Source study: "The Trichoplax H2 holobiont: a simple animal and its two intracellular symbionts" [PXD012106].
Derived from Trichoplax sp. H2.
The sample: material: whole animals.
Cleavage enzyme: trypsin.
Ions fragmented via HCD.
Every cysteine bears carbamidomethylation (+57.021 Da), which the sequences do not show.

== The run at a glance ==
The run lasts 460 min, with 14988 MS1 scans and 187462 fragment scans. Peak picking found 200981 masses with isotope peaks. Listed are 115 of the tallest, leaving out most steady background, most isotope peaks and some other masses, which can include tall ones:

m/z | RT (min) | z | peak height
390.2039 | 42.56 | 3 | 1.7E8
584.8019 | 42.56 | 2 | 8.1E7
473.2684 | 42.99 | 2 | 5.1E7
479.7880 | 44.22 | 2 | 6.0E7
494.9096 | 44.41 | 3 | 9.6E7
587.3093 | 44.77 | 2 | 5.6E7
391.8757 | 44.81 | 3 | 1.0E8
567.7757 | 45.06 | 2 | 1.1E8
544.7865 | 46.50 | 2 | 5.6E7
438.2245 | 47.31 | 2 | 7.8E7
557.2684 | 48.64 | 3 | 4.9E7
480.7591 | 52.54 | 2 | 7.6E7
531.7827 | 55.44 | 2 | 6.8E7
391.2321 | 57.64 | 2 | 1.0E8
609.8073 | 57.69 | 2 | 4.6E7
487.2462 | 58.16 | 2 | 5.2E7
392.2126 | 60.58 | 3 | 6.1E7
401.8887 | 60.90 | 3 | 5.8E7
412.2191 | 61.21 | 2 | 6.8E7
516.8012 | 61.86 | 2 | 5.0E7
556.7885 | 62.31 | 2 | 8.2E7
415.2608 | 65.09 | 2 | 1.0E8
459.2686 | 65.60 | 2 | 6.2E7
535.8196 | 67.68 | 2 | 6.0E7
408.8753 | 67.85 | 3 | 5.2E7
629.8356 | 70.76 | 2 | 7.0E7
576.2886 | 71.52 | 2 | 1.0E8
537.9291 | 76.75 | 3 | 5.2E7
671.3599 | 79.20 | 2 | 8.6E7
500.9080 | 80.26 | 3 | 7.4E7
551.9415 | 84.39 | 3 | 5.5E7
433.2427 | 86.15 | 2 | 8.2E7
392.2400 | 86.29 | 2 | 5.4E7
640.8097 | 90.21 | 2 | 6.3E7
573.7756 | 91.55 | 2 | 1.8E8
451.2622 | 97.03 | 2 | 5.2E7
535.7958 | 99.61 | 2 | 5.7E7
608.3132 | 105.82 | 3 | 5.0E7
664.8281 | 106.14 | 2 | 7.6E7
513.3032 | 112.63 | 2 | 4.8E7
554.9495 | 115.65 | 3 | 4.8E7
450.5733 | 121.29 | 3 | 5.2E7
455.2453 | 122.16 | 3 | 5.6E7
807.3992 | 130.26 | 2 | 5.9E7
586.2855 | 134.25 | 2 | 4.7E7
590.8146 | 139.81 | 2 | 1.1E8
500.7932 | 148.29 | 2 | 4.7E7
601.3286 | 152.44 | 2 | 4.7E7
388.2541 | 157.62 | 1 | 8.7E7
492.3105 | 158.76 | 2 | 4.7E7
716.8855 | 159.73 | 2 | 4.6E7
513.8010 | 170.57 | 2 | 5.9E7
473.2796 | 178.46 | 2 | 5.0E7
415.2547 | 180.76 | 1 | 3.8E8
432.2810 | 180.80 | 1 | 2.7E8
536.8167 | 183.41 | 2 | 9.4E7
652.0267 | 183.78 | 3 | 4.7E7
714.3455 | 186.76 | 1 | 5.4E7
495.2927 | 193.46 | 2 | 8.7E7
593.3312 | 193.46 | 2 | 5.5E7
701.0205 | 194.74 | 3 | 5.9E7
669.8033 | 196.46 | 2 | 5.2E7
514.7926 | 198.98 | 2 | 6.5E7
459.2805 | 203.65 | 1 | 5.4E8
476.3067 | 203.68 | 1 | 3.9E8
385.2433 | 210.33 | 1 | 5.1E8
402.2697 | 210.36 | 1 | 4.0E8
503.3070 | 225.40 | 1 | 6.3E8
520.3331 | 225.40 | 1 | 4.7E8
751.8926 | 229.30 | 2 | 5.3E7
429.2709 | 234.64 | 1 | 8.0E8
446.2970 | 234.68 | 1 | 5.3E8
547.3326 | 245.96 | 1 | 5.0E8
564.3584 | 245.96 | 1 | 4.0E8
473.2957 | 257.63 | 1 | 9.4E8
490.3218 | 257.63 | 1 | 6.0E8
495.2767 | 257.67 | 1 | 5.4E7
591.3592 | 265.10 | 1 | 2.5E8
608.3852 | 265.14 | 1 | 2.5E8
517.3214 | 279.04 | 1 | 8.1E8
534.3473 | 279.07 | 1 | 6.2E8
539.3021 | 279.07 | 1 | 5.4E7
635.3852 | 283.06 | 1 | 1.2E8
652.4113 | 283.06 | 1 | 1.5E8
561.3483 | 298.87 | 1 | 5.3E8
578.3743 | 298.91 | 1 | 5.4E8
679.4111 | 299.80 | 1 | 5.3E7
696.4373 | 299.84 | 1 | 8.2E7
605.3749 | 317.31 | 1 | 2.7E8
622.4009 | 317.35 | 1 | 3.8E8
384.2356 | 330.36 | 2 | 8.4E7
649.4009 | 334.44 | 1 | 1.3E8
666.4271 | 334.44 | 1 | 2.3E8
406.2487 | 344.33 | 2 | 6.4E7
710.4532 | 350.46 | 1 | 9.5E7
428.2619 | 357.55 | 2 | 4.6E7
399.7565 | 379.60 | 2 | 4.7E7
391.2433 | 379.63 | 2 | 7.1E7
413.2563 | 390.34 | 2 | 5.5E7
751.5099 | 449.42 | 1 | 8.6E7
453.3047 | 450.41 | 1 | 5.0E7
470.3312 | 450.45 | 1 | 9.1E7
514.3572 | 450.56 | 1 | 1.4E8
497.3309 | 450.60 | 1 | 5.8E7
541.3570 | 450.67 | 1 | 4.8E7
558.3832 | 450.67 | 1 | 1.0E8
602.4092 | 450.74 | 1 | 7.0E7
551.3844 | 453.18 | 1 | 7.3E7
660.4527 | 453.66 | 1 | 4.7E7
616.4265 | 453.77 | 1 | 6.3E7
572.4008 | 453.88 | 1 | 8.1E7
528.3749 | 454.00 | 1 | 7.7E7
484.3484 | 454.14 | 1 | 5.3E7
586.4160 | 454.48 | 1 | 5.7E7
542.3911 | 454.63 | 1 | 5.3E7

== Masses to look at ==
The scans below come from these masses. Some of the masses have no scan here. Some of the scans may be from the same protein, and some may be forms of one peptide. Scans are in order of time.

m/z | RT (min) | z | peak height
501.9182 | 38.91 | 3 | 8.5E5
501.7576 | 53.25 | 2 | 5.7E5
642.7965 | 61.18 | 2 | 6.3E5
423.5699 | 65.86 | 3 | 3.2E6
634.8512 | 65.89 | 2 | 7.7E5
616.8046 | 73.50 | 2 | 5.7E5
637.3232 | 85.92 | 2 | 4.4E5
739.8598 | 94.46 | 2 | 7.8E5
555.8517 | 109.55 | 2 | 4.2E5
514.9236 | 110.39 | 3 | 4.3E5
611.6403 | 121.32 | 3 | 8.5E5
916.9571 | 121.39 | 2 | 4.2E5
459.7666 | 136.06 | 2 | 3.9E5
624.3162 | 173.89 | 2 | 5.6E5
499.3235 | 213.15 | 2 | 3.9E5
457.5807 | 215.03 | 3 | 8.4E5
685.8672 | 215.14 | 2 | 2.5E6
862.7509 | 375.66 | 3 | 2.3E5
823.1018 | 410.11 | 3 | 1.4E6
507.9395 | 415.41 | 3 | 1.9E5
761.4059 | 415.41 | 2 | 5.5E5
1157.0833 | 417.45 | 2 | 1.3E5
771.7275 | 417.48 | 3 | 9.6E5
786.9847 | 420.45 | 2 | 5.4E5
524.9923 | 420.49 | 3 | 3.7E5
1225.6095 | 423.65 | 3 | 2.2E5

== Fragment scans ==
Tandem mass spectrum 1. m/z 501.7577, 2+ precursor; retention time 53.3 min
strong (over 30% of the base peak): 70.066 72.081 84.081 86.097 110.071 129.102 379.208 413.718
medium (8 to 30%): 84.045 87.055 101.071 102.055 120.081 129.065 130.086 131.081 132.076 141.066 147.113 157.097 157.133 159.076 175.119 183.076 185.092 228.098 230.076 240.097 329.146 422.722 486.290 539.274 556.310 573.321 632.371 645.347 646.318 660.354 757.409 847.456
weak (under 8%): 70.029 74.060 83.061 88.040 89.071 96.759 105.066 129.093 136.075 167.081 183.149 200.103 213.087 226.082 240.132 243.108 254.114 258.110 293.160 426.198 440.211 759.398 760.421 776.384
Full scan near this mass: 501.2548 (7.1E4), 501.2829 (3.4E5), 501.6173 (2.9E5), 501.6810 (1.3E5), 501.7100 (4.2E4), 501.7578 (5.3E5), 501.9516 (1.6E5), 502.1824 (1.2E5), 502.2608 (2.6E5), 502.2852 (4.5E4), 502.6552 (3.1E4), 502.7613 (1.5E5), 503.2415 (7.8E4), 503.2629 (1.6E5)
Best candidate: ASSPSSPLEK
Probability: 99%
Also possible: none close
Fragment ions:
- immonium P, 70.066
- immonium E-H2O, 84.045
- immonium K-NH3, 84.081
- immonium L/I, 86.097
- immonium E, 102.055
- y1-H2O, 129.102
- y1-NH3, 130.086
- a2, 131.081
- b2-H2O, 141.066
- y1, 147.113
- b2, 159.076
- b3-H2O, 228.098
- y7^2, 379.208
- y8-H2O^2, 413.718
- y8^2, 422.722
- y4, 486.290
- y5, 573.321
- y6, 660.354
- y7, 757.409

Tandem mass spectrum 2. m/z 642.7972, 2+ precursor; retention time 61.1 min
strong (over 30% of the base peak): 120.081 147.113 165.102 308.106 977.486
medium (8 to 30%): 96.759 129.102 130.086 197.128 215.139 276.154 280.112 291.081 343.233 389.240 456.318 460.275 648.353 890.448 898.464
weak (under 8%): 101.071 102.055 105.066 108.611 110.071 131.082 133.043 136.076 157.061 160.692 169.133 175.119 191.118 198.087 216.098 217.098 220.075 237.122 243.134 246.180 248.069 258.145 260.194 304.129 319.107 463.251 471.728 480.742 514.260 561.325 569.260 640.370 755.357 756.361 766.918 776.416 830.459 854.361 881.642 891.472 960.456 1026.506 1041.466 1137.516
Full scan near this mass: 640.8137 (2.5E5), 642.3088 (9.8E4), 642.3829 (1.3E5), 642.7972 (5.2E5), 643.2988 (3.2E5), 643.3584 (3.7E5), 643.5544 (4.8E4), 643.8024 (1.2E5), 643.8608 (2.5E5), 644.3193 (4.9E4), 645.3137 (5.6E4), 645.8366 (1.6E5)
Best candidate: FCSNQSTALEK
Probability: 99%
Also possible: none close
Fragment ions:
- immonium Q, 101.071
- immonium E, 102.055
- immonium F, 120.081
- y1-H2O, 129.102
- y1-NH3, 130.086
- immonium C(cam), 133.043
- y1, 147.113
- internal QS-H2O, 198.087
- internal LE-CO, 215.139
- internal QS, 216.098
- internal CS-CO, 220.075
- internal LE, 243.134
- internal CS, 248.069
- y2-H2O, 258.145
- y2, 276.154
- a2, 280.112
- b2, 308.106
- y3, 389.240
- y4, 460.275
- y5, 561.325
- y10^2, 569.260
- y6, 648.353
- y7, 776.416
- y8, 890.448
- y9-NH3, 960.456
- y9, 977.486
- y10, 1137.516

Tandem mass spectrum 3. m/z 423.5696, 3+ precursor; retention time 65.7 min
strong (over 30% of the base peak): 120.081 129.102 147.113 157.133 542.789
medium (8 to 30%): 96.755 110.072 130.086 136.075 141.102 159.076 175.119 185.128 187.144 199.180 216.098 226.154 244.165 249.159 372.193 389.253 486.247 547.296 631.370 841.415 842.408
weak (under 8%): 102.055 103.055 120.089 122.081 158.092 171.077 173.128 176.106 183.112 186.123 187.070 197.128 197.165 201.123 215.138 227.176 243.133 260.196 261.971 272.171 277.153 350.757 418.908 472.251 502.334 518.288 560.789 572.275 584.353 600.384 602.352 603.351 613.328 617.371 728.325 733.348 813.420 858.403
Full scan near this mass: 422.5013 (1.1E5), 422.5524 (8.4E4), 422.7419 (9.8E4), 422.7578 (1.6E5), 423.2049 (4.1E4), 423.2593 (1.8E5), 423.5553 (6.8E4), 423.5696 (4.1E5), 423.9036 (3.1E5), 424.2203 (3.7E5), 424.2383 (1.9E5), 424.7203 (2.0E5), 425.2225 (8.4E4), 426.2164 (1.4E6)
Best candidate: AILIDRDNNPK
Probability: 99%
Also possible: none close
Fragment ions:
- y1-H2O, 129.102
- y1-NH3, 130.086
- y1, 147.113
- a2, 157.133
- b2, 185.128
- internal IL-CO, 199.180
- y2-H2O, 226.154
- internal IL, 227.176
- y2, 244.165
- y6^2, 372.193
- y4, 472.251
- y8^2, 486.247
- y9^2, 542.789
- y7, 858.403

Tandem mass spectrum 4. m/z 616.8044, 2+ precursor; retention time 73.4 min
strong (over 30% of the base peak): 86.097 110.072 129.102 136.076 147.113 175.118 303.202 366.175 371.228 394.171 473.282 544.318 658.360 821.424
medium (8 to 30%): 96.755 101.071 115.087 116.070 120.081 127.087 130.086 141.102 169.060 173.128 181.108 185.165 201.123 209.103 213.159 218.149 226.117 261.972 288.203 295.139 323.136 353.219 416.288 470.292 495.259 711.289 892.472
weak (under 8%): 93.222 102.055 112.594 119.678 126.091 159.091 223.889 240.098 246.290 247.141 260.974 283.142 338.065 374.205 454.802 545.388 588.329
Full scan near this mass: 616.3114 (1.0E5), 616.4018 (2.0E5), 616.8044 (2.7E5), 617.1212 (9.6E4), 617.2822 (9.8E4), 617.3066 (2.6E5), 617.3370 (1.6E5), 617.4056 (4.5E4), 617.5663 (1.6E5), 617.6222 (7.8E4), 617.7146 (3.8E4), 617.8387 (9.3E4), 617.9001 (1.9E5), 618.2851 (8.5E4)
Best candidate: EGGPAYNAGIQR
Probability: 99%
Also possible: none close
Fragment ions:
- immonium L/I, 86.097
- immonium Q, 101.071
- a1, 102.055
- immonium Y, 136.076
- b2-H2O, 169.060
- y1, 175.118
- internal GPA, 226.117
- internal GGPA, 283.142
- b4-H2O, 323.136
- b5-H2O, 394.171
- y4, 473.282
- y9^2, 495.259
- y5, 544.318
- y6, 658.360
- y7, 821.424

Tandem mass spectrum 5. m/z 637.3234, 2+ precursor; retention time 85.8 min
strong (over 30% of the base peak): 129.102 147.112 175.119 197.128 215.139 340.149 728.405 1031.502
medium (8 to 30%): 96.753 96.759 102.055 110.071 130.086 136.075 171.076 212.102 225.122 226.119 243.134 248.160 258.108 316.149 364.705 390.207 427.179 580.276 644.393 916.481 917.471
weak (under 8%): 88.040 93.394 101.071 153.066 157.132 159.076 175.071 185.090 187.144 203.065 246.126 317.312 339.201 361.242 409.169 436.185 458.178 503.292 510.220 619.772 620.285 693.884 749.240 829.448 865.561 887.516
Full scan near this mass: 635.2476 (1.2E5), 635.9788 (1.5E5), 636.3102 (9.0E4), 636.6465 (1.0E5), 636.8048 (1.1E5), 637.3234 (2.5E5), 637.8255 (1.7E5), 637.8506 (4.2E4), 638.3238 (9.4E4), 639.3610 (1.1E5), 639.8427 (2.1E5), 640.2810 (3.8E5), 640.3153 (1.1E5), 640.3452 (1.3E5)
Best candidate: EIDSTPQISQR
Probability: 99%
Also possible: none close
Fragment ions:
- immonium D, 88.040
- immonium Q, 101.071
- a1, 102.055
- y1, 175.119
- a2, 215.139
- b2-H2O, 225.122
- internal PQ, 226.119
- b2, 243.134
- internal PQI, 339.201
- b3-H2O, 340.149
- y6^2, 364.705
- y3, 390.207
- b4-H2O, 427.179
- y4, 503.292
- y6, 728.405
- y7, 829.448
- y8, 916.481
- y9, 1031.502
Apparently also in the isolation window: SDLAKDPSVLTK (2+), giving y1 147.112, b2 203.065, y2 248.160, b3 316.149, y3 361.242, y6 644.393, y8 887.516

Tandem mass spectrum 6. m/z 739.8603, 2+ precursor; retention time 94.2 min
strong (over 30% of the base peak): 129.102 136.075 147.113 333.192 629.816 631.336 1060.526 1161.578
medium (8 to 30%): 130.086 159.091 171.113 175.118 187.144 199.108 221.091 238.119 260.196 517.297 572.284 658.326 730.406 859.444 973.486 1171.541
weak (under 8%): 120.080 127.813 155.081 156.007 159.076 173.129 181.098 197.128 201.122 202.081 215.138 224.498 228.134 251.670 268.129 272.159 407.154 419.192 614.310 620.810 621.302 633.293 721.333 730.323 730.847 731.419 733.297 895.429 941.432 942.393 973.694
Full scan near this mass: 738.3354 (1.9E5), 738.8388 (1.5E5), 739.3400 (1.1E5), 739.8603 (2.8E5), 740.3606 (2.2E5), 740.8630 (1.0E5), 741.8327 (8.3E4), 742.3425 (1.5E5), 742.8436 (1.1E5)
Best candidate: YGPTSNEVNQEIK
Probability: 99%
Also possible: none close
Fragment ions:
- y1-H2O, 129.102
- y1-NH3, 130.086
- immonium Y, 136.075
- y1, 147.113
- internal GP, 155.081
- internal PT-CO, 171.113
- internal PT-H2O, 181.098
- internal PT, 199.108
- internal SN, 202.081
- b2, 221.091
- y2, 260.196
- b4, 419.192
- y4, 517.297
- y10-H2O^2, 572.284
- y5-NH3, 614.310
- y11-H2O^2, 620.810
- y11-NH3^2, 621.302
- y11^2, 629.816
- y5, 631.336
- y12^2, 658.326
- y6, 730.406
- p-H2O^2, 730.847
- y7, 859.444
- y8, 973.486
- y9, 1060.526
- y10, 1161.578

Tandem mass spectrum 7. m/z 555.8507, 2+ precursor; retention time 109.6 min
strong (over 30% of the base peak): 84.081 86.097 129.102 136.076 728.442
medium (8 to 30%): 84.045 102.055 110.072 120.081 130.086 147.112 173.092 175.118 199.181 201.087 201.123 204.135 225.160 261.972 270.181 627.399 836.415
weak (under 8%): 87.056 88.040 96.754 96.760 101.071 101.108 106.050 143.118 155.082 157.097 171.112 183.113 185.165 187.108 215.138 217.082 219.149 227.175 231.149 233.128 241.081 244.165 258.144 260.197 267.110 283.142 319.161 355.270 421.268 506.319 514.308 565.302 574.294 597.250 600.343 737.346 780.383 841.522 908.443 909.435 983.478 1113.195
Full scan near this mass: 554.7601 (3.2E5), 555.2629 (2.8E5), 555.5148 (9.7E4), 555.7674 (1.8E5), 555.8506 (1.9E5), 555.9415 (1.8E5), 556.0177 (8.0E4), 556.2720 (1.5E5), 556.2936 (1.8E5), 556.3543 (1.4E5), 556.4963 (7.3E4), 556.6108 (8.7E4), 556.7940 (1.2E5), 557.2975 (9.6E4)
Best candidate: VGLITLNRPK
Probability: 99%
Also possible: none close
Fragment ions:
- immonium K-NH3, 84.081
- immonium L/I, 86.097
- immonium N, 87.056
- immonium K, 101.108
- a2, 129.102
- y1-NH3, 130.086
- internal GL-CO, 143.118
- y1, 147.112
- b2, 157.097
- internal GL, 171.112
- internal LI-CO, 199.181
- internal IT, 215.138
- internal LI, 227.175
- y2, 244.165
- b3, 270.181
- y7^2, 421.268
- y9^2, 506.319
- y4, 514.308
- y5, 627.399
- y6, 728.442
- y7, 841.522
Apparently also in the isolation window: KFVGDFVDGK (2+), giving y2 204.135, y3 319.161, y7 737.346, y8 836.415, y9 983.478

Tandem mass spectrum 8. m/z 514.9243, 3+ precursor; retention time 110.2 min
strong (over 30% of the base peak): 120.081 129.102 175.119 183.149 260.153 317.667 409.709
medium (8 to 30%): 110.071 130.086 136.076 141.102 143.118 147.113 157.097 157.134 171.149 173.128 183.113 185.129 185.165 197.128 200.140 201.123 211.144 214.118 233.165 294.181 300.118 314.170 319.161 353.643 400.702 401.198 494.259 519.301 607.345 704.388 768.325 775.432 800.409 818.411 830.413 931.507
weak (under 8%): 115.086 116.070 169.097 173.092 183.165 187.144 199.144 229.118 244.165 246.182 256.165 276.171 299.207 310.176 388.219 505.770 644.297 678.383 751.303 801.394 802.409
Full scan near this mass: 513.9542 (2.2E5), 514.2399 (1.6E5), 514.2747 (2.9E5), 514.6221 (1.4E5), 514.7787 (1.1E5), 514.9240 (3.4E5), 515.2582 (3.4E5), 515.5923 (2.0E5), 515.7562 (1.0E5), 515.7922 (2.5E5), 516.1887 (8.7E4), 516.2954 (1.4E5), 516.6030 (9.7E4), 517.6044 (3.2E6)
Best candidate: SLDHSNNPAIAEFK
Probability: 99%
Also possible: none close
Fragment ions:
- immonium H, 110.071
- immonium F, 120.081
- y1-H2O, 129.102
- y1-NH3, 130.086
- y1, 147.113
- a2, 173.128
- b2-H2O, 183.113
- b2, 201.123
- internal AIA, 256.165
- y2-H2O, 276.171
- y2, 294.181
- internal IAE, 314.170
- y7^2, 388.219
- y4, 494.259
- y5, 607.345
- y6, 678.383
- b7-NH3, 751.303
- b7, 768.325
- y7, 775.432

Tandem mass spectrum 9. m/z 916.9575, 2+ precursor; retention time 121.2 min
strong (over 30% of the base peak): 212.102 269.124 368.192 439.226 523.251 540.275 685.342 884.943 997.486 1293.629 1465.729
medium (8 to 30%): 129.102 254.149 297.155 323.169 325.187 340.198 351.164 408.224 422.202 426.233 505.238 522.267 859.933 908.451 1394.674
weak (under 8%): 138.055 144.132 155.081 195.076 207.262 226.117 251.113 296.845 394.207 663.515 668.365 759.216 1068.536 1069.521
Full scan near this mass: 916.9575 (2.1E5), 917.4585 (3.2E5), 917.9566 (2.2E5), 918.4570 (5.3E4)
Best candidate: NPGVATPQAPSQPGPVCR
Probability: 99%
Also possible: none close
Fragment ions:
- internal PG, 155.081
- b2-NH3, 195.076
- b2, 212.102
- internal PQ, 226.117
- b3-H2O, 251.113
- internal PGV, 254.149
- b3, 269.124
- internal PQA, 297.155
- internal PGVA, 325.187
- a4, 340.198
- b4-NH3, 351.164
- b4, 368.192
- internal PQAP, 394.207
- b5-NH3, 422.202
- internal PGVAT, 426.233
- b5, 439.226
- b6-H2O, 522.267
- b6-NH3, 523.251
- b6, 540.275
- y6, 685.342
- y17^2, 859.933
- p-NH3^2, 908.451
- y9, 997.486
- y10, 1068.536
- y12, 1293.629
- y13, 1394.674
- y14, 1465.729

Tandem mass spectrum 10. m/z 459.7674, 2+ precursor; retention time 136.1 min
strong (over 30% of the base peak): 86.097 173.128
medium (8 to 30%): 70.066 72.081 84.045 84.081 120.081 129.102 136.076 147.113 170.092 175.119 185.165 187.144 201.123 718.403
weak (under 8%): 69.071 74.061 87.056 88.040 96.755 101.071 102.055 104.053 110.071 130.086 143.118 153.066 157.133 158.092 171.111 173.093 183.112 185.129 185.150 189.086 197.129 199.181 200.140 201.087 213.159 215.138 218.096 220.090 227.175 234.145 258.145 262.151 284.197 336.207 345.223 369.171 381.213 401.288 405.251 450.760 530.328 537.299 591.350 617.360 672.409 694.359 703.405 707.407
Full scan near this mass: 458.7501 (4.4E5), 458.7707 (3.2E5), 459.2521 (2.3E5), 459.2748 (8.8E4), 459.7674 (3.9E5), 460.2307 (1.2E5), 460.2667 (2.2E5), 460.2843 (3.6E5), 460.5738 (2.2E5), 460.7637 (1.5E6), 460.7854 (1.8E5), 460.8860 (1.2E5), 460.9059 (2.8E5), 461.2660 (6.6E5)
Best candidate: SLTSELIR
Probability: 99%
Also possible: none close
Fragment ions:
- immonium T, 74.061
- immonium E-H2O, 84.045
- immonium L/I, 86.097
- immonium E, 102.055
- y1-NH3, 158.092
- a2, 173.128
- y1, 175.119
- b2-H2O, 183.112
- internal LT-CO, 187.144
- internal TS, 189.086
- internal LT-H2O, 197.129
- internal LI-CO, 199.181
- b2, 201.123
- internal LT, 215.138
- internal LI, 227.175
- y3, 401.288
- p-H2O^2, 450.760
- y4, 530.328
- y5, 617.360
- y6, 718.403

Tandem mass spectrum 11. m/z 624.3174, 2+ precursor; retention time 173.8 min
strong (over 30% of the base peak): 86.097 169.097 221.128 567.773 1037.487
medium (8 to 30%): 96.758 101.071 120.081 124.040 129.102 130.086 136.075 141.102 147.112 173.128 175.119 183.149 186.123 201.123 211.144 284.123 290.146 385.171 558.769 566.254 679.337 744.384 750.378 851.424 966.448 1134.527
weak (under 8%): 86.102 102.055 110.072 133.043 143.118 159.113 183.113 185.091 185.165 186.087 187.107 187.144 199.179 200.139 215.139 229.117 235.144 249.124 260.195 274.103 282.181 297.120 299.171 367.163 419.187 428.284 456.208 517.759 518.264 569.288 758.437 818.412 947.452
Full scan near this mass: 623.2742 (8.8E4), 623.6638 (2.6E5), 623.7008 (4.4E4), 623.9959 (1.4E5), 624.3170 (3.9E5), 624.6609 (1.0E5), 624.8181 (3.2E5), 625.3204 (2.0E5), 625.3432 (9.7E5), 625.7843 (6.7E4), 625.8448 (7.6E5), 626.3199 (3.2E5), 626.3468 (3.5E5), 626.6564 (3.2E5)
Best candidate: IPADTALFEDR
Probability: 99%
Also possible: none close
Fragment ions:
- immonium L/I, 86.097
- immonium E, 102.055
- immonium F, 120.081
- internal PA-CO, 141.102
- internal PA, 169.097
- y1, 175.119
- a2, 183.149
- b2, 211.144
- b3, 282.181
- internal PAD, 284.123
- y2, 290.146
- internal PADT, 385.171
- y3, 419.187
- internal PADTA, 456.208
- y10-H2O^2, 558.769
- y4, 566.254
- y10^2, 567.773
- b6, 569.288
- y5, 679.337
- y6, 750.378
- y7, 851.424
- y8, 966.448
- y9, 1037.487
- y10, 1134.527

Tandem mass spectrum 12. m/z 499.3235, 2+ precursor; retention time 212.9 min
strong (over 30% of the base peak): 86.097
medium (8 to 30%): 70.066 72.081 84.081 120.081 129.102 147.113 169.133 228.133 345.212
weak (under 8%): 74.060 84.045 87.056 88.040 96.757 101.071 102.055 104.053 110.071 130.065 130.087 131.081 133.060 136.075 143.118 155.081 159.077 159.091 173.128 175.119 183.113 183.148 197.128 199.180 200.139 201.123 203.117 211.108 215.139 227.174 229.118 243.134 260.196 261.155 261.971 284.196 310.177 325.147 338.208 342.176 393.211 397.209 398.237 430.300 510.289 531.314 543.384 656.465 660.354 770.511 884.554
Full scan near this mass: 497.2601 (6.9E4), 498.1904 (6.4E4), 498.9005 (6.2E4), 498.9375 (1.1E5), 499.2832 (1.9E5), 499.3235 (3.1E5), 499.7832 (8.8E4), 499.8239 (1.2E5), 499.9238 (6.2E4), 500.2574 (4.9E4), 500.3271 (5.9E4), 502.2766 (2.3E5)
Best candidate: LNNLIGILK
Probability: 99%
Also possible: none close
Fragment ions:
- immonium K-NH3, 84.081
- immonium L/I, 86.097
- immonium N, 87.056
- y1-H2O, 129.102
- y1-NH3, 130.087
- y1, 147.113
- internal LI-CO, 199.180
- a2, 200.139
- b2-NH3, 211.108
- internal LI, 227.174
- b2, 228.133
- y2, 260.196
- internal LIG, 284.196
- b3-NH3, 325.147
- b3, 342.176
- internal NLIG, 398.237
- y4, 430.300
- y5, 543.384
- y6, 656.465
- y7, 770.511
- y8, 884.554

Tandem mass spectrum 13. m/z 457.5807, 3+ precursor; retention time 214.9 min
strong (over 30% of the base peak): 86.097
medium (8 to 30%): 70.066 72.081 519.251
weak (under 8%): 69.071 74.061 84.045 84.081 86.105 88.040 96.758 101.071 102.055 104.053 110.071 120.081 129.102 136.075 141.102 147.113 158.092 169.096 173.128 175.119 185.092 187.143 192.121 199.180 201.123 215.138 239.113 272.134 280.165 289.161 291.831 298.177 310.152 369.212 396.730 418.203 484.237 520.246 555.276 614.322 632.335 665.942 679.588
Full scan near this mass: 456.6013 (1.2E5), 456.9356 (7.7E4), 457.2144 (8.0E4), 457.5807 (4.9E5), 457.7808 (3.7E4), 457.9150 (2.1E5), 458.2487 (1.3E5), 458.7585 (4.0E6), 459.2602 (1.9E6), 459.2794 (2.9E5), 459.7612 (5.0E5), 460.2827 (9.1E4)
Best candidate: APSLADALLTENR
Probability: 99%
Also possible: none close
Fragment ions:
- immonium P, 70.066
- immonium T, 74.061
- immonium E-H2O, 84.045
- immonium L/I, 86.097
- immonium D, 88.040
- immonium E, 102.055
- a2, 141.102
- y1-NH3, 158.092
- b2, 169.096
- internal SL-CO, 173.128
- y1, 175.119
- internal PS, 185.092
- internal LT-CO, 187.143
- internal SL, 201.123
- internal LT, 215.138
- y2-NH3, 272.134
- internal PSL-H2O, 280.165
- y2, 289.161
- internal PSL, 298.177
- b4, 369.212
- y3, 418.203
- internal PSLAD, 484.237
- y4, 519.251
- b6, 555.276
- y5-H2O, 614.322
- y5, 632.335

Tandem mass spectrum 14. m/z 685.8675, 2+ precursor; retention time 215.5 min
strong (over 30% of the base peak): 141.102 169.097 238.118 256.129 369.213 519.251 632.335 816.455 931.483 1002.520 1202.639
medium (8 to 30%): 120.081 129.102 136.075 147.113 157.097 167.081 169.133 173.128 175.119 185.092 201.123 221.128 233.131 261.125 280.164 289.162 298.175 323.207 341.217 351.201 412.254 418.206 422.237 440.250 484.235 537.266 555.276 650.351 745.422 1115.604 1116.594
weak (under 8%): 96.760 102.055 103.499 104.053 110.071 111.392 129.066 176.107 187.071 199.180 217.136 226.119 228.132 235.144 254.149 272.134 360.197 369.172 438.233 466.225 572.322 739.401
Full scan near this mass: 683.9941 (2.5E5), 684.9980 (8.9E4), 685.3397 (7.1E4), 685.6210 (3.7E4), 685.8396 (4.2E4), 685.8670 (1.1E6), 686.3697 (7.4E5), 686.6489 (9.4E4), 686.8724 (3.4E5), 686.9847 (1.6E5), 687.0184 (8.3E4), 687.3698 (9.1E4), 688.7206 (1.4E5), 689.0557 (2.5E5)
The same neutral mass as scan 13, in a different charge state. The peaks in common include that scan's b2, b4, b6, y1, y2, y3, y4 and y5.
Best candidate: APSLADALLTENR
Probability: 99%
Also possible: none close
Fragment ions:
- immonium E, 102.055
- a2, 141.102
- internal PS-CO, 157.097
- internal PS-H2O, 167.081
- b2, 169.097
- internal SL-CO, 173.128
- y1, 175.119
- internal PS, 185.092
- internal AD, 187.071
- internal SL, 201.123
- a3, 228.132
- b3-H2O, 238.118
- b3, 256.129
- y2-NH3, 272.134
- internal PSL-H2O, 280.164
- y2, 289.162
- internal PSL, 298.175
- a4, 341.217
- b4-H2O, 351.201
- b4, 369.213
- a5, 412.254
- y3, 418.206
- b5-H2O, 422.237
- b5, 440.250
- y4, 519.251
- b6-H2O, 537.266
- b6, 555.276
- y5, 632.335
- y12^2, 650.351
- b8, 739.401
- y6, 745.422
- y7, 816.455
- y8, 931.483
- y9, 1002.520
- y10, 1115.604
- y11, 1202.639

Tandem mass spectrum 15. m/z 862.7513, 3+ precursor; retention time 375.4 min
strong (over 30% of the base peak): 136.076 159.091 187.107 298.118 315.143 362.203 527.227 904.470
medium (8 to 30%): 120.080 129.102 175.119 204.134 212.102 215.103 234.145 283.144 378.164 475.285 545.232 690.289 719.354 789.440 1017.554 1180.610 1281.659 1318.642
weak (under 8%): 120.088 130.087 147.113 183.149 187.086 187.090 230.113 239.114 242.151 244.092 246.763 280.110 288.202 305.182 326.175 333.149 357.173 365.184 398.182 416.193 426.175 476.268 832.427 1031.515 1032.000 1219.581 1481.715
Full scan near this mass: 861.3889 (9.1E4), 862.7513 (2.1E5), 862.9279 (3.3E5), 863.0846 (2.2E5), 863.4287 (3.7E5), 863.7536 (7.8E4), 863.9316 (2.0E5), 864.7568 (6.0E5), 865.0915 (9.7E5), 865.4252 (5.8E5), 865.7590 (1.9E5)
Best candidate: DVYFTGIATHYVGSQDINELESK
Probability: 99%
Also possible: none close
Fragment ions:
- immonium F, 120.080
- y1-H2O, 129.102
- y1-NH3, 130.087
- immonium Y, 136.076
- y1, 147.113
- a2, 187.107
- b2, 215.103
- y2, 234.145
- internal GIA, 242.151
- internal QDI, 357.173
- b3, 378.164
- y4, 476.268
- y6, 719.354
- y7, 832.427
- y19^2, 1031.515
- y11, 1219.581
- y12, 1318.642
- y13, 1481.715

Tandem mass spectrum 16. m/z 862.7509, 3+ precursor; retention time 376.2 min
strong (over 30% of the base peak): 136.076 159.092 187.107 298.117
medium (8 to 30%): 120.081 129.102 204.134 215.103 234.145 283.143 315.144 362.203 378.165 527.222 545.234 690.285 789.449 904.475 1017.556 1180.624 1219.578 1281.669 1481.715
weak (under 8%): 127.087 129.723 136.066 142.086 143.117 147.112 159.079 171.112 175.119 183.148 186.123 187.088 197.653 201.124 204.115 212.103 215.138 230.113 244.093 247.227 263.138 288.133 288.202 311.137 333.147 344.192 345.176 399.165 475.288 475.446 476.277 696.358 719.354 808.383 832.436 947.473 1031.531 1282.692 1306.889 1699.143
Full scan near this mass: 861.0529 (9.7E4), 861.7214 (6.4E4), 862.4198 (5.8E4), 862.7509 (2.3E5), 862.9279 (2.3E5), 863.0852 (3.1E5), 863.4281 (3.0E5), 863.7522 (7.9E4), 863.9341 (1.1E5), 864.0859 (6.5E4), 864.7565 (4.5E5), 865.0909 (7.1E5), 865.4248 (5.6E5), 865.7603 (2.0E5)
The same precursor as scan 15. Shared peaks include scan 15's b3, y1, y2, y4, y6, y7, y11 and y13.
Best candidate: DVYFTGIATHYVGSQDINELESK
Probability: 90%
Also possible: none close
Fragment ions:
- immonium F, 120.081
- y1-H2O, 129.102
- immonium Y, 136.076
- internal GI-CO, 143.117
- y1, 147.112
- internal GI, 171.112
- a2, 187.107
- b2, 215.103
- y2, 234.145
- internal QD, 244.093
- internal VY, 263.138
- internal YF-CO, 283.143
- internal YF, 311.137
- y3-H2O, 345.176
- b3, 378.165
- y4, 476.277
- y6, 719.354
- y7, 832.436
- y8, 947.473
- y11, 1219.578
- y13, 1481.715

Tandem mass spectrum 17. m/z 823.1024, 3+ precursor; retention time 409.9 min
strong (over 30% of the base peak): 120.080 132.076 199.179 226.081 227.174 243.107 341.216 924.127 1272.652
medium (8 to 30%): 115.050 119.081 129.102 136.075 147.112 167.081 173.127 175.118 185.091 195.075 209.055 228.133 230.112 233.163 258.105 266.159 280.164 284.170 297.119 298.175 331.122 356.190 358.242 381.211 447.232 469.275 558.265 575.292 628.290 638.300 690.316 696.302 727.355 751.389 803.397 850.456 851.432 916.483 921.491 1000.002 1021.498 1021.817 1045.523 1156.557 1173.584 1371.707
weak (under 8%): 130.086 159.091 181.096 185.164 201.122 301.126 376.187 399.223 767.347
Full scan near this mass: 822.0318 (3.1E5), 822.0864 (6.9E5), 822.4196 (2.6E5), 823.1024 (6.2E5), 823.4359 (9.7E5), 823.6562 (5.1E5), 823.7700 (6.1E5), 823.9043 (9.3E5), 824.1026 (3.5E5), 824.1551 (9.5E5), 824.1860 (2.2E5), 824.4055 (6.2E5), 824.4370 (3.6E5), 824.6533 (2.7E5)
Best candidate: LINQPSITNDVVQEILDQYHK
Probability: 99%
Also possible: none close
Fragment ions:
- y1-H2O, 129.102
- y1-NH3, 130.086
- immonium Y, 136.075
- y1, 147.112
- internal PS-H2O, 167.081
- internal SI-CO, 173.127
- internal PS, 185.091
- a2, 199.179
- internal SI, 201.122
- b2, 227.174
- internal IN, 228.133
- internal QE-CO, 230.112
- internal NQ, 243.107
- internal QE, 258.105
- y2-H2O, 266.159
- internal PSI-H2O, 280.164
- y2, 284.170
- internal PSI, 298.175
- internal YH, 301.126
- internal TND, 331.122
- b3, 341.216
- internal INQ, 356.190
- internal PSIT, 399.223
- y3, 447.232
- b4, 469.275
- y4-NH3, 558.265
- y4, 575.292
- internal PSITND, 628.290
- y5, 690.316
- y6, 803.397
- b8-NH3, 850.456
- y7, 916.483
- y17^2, 1000.002
- y8, 1045.523
- y9-NH3, 1156.557
- y9, 1173.584
- y10, 1272.652
- y11, 1371.707

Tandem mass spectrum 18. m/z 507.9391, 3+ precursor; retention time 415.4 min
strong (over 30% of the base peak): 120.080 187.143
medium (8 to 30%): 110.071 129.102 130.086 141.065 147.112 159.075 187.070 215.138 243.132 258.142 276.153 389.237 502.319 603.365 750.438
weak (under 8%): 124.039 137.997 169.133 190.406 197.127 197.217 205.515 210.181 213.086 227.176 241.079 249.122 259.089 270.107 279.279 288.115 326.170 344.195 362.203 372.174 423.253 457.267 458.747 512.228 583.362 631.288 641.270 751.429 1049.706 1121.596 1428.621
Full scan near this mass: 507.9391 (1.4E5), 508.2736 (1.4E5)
Best candidate: GETIEEIFTLLEK
Probability: 99%
Also possible: none close
Fragment ions:
- immonium F, 120.080
- y1-H2O, 129.102
- y1-NH3, 130.086
- y1, 147.112
- a2, 159.075
- b2, 187.070
- internal TI-CO, 187.143
- internal TI-H2O, 197.127
- internal TI, 215.138
- internal LL, 227.176
- internal EE-H2O, 241.079
- internal IE, 243.132
- internal FT, 249.122
- y2-H2O, 258.142
- internal EE, 259.089
- b3-H2O, 270.107
- y2, 276.153
- b3, 288.115
- internal IFT-H2O, 344.195
- internal IFT, 362.203
- internal IEE, 372.174
- y3, 389.237
- y7-H2O^2, 423.253
- y4, 502.319
- b5-H2O, 512.228
- y5, 603.365
- b6-H2O, 641.270
- y6, 750.438
- y9, 1121.596

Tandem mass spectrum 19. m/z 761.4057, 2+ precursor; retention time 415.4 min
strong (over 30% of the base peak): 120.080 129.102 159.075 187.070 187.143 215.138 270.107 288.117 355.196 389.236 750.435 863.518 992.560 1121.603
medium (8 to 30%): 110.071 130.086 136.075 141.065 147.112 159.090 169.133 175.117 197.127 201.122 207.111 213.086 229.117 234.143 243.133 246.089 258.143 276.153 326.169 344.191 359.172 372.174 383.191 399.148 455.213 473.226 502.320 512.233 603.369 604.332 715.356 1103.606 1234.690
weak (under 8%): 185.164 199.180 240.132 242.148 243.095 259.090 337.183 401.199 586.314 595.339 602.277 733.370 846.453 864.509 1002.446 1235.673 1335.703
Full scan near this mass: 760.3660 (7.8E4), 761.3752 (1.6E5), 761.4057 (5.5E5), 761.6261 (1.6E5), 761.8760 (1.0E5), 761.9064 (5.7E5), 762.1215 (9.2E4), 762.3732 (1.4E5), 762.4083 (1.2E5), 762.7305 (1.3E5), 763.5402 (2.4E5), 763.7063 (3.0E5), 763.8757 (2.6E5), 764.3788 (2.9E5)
Same neutral mass as scan 18, at another charge and at about the same time. The peaks in common include scan 18's b3, y1, y2, y3, y4, y5, y6 and y9.
Best candidate: GETIEEIFTLLEK
Probability: 99%
Also possible: none close
Fragment ions:
- immonium F, 120.080
- y1-H2O, 129.102
- y1-NH3, 130.086
- y1, 147.112
- a2, 159.075
- b2, 187.070
- internal TI-CO, 187.143
- internal TI-H2O, 197.127
- internal TI, 215.138
- internal IE, 243.133
- y2-H2O, 258.143
- internal EE, 259.090
- b3-H2O, 270.107
- y2, 276.153
- b3, 288.117
- internal IEE, 372.174
- b4-H2O, 383.191
- y3, 389.236
- b4, 401.199
- y4, 502.320
- b5-H2O, 512.233
- y5, 603.369
- y6, 750.435
- y7, 863.518
- y8, 992.560
- y9, 1121.603
- y10, 1234.690

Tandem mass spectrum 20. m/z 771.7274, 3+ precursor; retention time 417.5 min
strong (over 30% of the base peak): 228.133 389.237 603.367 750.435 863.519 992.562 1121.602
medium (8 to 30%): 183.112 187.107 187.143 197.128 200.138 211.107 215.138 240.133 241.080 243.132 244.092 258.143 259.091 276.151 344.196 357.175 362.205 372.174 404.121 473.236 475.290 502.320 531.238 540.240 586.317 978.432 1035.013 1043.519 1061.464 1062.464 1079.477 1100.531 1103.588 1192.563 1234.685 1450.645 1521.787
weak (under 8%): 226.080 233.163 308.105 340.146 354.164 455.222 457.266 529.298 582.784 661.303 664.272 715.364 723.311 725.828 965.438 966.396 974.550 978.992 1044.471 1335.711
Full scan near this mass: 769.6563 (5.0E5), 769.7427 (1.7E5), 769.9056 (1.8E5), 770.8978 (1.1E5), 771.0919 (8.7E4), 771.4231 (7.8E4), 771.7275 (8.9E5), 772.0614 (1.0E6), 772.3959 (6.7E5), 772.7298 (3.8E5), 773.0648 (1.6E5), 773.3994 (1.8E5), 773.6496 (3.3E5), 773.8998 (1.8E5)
Relative to scan 19, this peptide measures about 791.36 Da heavier. Shared peaks include scan 19's y3, y4, y5, y6, y7, y8, y9 and y10. Shifted by that mass: scan 19's b2 to 978.432 (b8 here), b3 to 1079.477 (b9 here), b4 to 1192.563 (b10 here).
Best candidate: INECFKGETIEEIFTLLEK
Probability: 99%
Also possible: none close
Fragment ions:
- internal TI-CO, 187.143
- internal TI-H2O, 197.128
- a2, 200.138
- b2-NH3, 211.107
- internal TI, 215.138
- internal NE-H2O, 226.080
- b2, 228.133
- internal EE-H2O, 241.080
- internal IE, 243.132
- internal NE, 244.092
- y2-H2O, 258.143
- internal EE, 259.091
- y2, 276.151
- internal CF, 308.105
- b3-NH3, 340.146
- internal IFT-H2O, 344.196
- internal IEE-H2O, 354.164
- b3, 357.175
- internal IFT, 362.205
- internal IEE, 372.174
- y3, 389.237
- internal NEC, 404.121
- internal TLLE, 457.266
- internal IFTL, 475.290
- y4, 502.320
- b9-H2O^2, 531.238
- b9^2, 540.240
- y5, 603.367
- b11^2, 661.303
- b5, 664.272
- b12^2, 725.828
- y6, 750.435
- y7, 863.519
- y8-H2O, 974.550
- b8, 978.432
- y16^2, 978.992
- y8, 992.562
- y17-NH3^2, 1035.013
- y17^2, 1043.519
- b9-H2O, 1061.464
- b9-H2O isotope, 1062.464
- b9, 1079.477
- y18^2, 1100.531
- y9-H2O, 1103.588
- y9, 1121.602
- b10, 1192.563
- y10, 1234.685
- b12, 1450.645
- y13, 1521.787

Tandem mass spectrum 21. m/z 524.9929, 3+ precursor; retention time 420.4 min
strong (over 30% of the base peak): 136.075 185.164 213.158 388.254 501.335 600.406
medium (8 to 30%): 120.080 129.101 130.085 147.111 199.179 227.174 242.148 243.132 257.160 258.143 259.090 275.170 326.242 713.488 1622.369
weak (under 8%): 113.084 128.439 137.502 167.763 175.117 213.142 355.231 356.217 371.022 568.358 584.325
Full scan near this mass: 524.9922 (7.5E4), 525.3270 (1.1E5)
Best candidate: VLLLEEYLVLLQK
Probability: 99%
Also possible: none close
Fragment ions:
- y1-H2O, 129.101
- y1-NH3, 130.085
- immonium Y, 136.075
- y1, 147.111
- a2, 185.164
- internal LL-CO, 199.179
- b2, 213.158
- internal LL, 227.174
- internal LQ, 242.148
- internal LE, 243.132
- y2-H2O, 257.160
- y2-NH3, 258.143
- internal EE, 259.090
- y2, 275.170
- b3, 326.242
- internal LLQ, 355.231
- internal LLE, 356.217
- y3, 388.254
- y4, 501.335
- y5, 600.406
- y6, 713.488

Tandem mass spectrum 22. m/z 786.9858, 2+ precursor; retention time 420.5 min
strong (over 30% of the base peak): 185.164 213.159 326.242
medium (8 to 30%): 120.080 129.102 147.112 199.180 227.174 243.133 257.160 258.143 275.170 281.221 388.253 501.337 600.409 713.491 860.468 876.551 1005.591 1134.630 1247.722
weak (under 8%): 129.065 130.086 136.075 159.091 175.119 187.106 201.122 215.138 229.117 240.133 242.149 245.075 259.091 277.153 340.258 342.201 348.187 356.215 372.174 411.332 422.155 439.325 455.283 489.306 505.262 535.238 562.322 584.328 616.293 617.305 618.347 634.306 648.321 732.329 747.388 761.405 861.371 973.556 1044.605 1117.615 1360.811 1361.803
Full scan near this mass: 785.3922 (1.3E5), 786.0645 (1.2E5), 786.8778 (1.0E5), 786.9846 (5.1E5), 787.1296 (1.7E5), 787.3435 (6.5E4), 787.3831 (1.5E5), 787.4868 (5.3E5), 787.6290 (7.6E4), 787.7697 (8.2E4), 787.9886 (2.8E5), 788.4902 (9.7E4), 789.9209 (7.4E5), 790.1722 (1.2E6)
Same neutral mass as scan 21, at another charge and at about the same time. Recurring here: that scan's b2, b3, y1, y2, y3, y4, y5 and y6.
Best candidate: VLLLEEYLVLLQK
Probability: 99%
Also possible: none close
Fragment ions:
- y1-H2O, 129.102
- y1-NH3, 130.086
- immonium Y, 136.075
- y1, 147.112
- a2, 185.164
- internal LL-CO, 199.180
- b2, 213.159
- internal LE-CO, 215.138
- internal LL, 227.174
- internal LQ, 242.149
- internal LE, 243.133
- y2-H2O, 257.160
- y2-NH3, 258.143
- internal EE, 259.091
- y2, 275.170
- internal YL, 277.153
- b3, 326.242
- internal LLL, 340.258
- internal LLE, 356.215
- internal LEE, 372.174
- y3, 388.253
- a4, 411.332
- internal EEY, 422.155
- b4, 439.325
- internal YLVL, 489.306
- y4, 501.337
- internal EYLV, 505.262
- internal LEEY, 535.238
- y5, 600.409
- y6, 713.491
- b7, 860.468
- y7, 876.551
- b8, 973.556
- y8, 1005.591
- y9-NH3, 1117.615
- y9, 1134.630
- y10, 1247.722
- y11, 1360.811
- y11 isotope, 1361.803

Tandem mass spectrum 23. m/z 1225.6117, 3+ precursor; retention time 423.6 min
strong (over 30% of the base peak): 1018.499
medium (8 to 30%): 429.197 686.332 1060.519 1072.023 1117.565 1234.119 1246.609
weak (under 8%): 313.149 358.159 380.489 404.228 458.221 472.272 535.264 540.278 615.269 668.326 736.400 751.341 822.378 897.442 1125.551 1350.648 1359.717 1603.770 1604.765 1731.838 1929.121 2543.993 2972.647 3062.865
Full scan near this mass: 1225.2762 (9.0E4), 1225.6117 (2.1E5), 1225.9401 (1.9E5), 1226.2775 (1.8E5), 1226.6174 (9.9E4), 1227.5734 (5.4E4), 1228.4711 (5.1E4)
Best candidate: DIEALSGINFFPNLPSQVQDEIEVPVASEMWAK via the M+1 peak
Probability: 98%
Also possible: none close
Fragment ions:
- internal PSQ, 313.149
- b3, 358.159
- y3, 404.228
- b4, 429.197
- y4, 535.264
- internal PSQVQ, 540.278
- b7-H2O, 668.326
- b7, 686.332
- y6, 751.341
- y7, 822.378
- y9, 1018.499
- b10, 1060.519
- y19^2, 1072.023
- y10, 1117.565
- y22^2, 1234.119
- y11, 1246.609
- y14, 1603.770
- y14 isotope, 1604.765
- y15, 1731.838

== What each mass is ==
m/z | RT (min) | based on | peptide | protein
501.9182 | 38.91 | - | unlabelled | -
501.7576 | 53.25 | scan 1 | ASSPSSPLEK | Rho guanine nucleotide exchange factor 11 (B3SCV3)
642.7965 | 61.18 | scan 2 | FCSNQSTALEK | Rho guanine nucleotide exchange factor 11 (B3SCV3)
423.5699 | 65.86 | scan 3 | AILIDRDNNPK | 3-hydroxyisobutyryl-CoA hydrolase, mitochondrial (B3S7F3)
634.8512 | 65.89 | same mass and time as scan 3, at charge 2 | AILIDRDNNPK | 3-hydroxyisobutyryl-CoA hydrolase, mitochondrial (B3S7F3)
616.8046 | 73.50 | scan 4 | EGGPAYNAGIQR | Rho guanine nucleotide exchange factor 11 (B3SCV3)
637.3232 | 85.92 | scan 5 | EIDSTPQISQR | Rho guanine nucleotide exchange factor 11 (B3SCV3)
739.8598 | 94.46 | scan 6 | YGPTSNEVNQEIK | Endonuclease (B3S3V7)
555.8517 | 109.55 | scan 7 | VGLITLNRPK | 3-hydroxyisobutyryl-CoA hydrolase, mitochondrial (B3S7F3)
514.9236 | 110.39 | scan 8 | SLDHSNNPAIAEFK | Rho guanine nucleotide exchange factor 11 (B3SCV3)
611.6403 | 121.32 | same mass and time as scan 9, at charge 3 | NPGVATPQAPSQPGPVCR | Endonuclease (B3S3V7)
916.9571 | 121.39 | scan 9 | NPGVATPQAPSQPGPVCR | Endonuclease (B3S3V7)
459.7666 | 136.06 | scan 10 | SLTSELIR | Rho guanine nucleotide exchange factor 11 (B3SCV3)
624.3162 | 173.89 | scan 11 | IPADTALFEDR | Endonuclease (B3S3V7)
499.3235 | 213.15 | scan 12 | LNNLIGILK | 3-hydroxyisobutyryl-CoA hydrolase, mitochondrial (B3S7F3)
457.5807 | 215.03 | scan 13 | APSLADALLTENR | 3-hydroxyisobutyryl-CoA hydrolase, mitochondrial (B3S7F3)
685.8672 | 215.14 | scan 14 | APSLADALLTENR | 3-hydroxyisobutyryl-CoA hydrolase, mitochondrial (B3S7F3)
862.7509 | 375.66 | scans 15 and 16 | DVYFTGIATHYVGSQDINELESK | 3-hydroxyisobutyryl-CoA hydrolase, mitochondrial (B3S7F3)
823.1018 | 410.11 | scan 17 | LINQPSITNDVVQEILDQYHK | 3-hydroxyisobutyryl-CoA hydrolase, mitochondrial (B3S7F3)
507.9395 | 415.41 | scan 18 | GETIEEIFTLLEK | 3-hydroxyisobutyryl-CoA hydrolase, mitochondrial (B3S7F3)
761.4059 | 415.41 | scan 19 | GETIEEIFTLLEK | 3-hydroxyisobutyryl-CoA hydrolase, mitochondrial (B3S7F3)
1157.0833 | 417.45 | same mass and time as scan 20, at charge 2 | INECFKGETIEEIFTLLEK | 3-hydroxyisobutyryl-CoA hydrolase, mitochondrial (B3S7F3)
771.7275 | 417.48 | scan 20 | INECFKGETIEEIFTLLEK | 3-hydroxyisobutyryl-CoA hydrolase, mitochondrial (B3S7F3)
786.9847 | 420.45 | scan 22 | VLLLEEYLVLLQK | Rho guanine nucleotide exchange factor 11 (B3SCV3)
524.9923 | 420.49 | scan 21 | VLLLEEYLVLLQK | Rho guanine nucleotide exchange factor 11 (B3SCV3)
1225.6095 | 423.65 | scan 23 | DIEALSGINFFPNLPSQVQDEIEVPVASEMWAK via the M+1 peak | Endonuclease (B3S3V7)

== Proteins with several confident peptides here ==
- Scans 1, 2, 4, 5, 8, 10, 21 and 22: 7 peptides of Rho guanine nucleotide exchange factor 11 (TRIADDRAFT_62108, B3SCV3, Trichoplax adhaerens). These scans cover residues 48-59, 431-441, 464-473, 778-788, 890-903, 932-944 and 1227-1234 of its 1385 residues.
- Scans 3, 7, 12, 13, 14, 15, 16, 17, 18, 19 and 20: 8 peptides of 3-hydroxyisobutyryl-CoA hydrolase, mitochondrial (TRIADDRAFT_30551, B3S7F3, Trichoplax adhaerens). These scans cover residues 23-32, 97-105, 179-222, 238-256, 290-302 and 319-329 of its 360 residues.
- Scans 6, 9, 11 and 23: 4 peptides of Endonuclease (TRIADDRAFT_64138, B3S3V7, Trichoplax adhaerens). These scans cover residues 280-292, 474-502 and 774-806 of its 806 residues.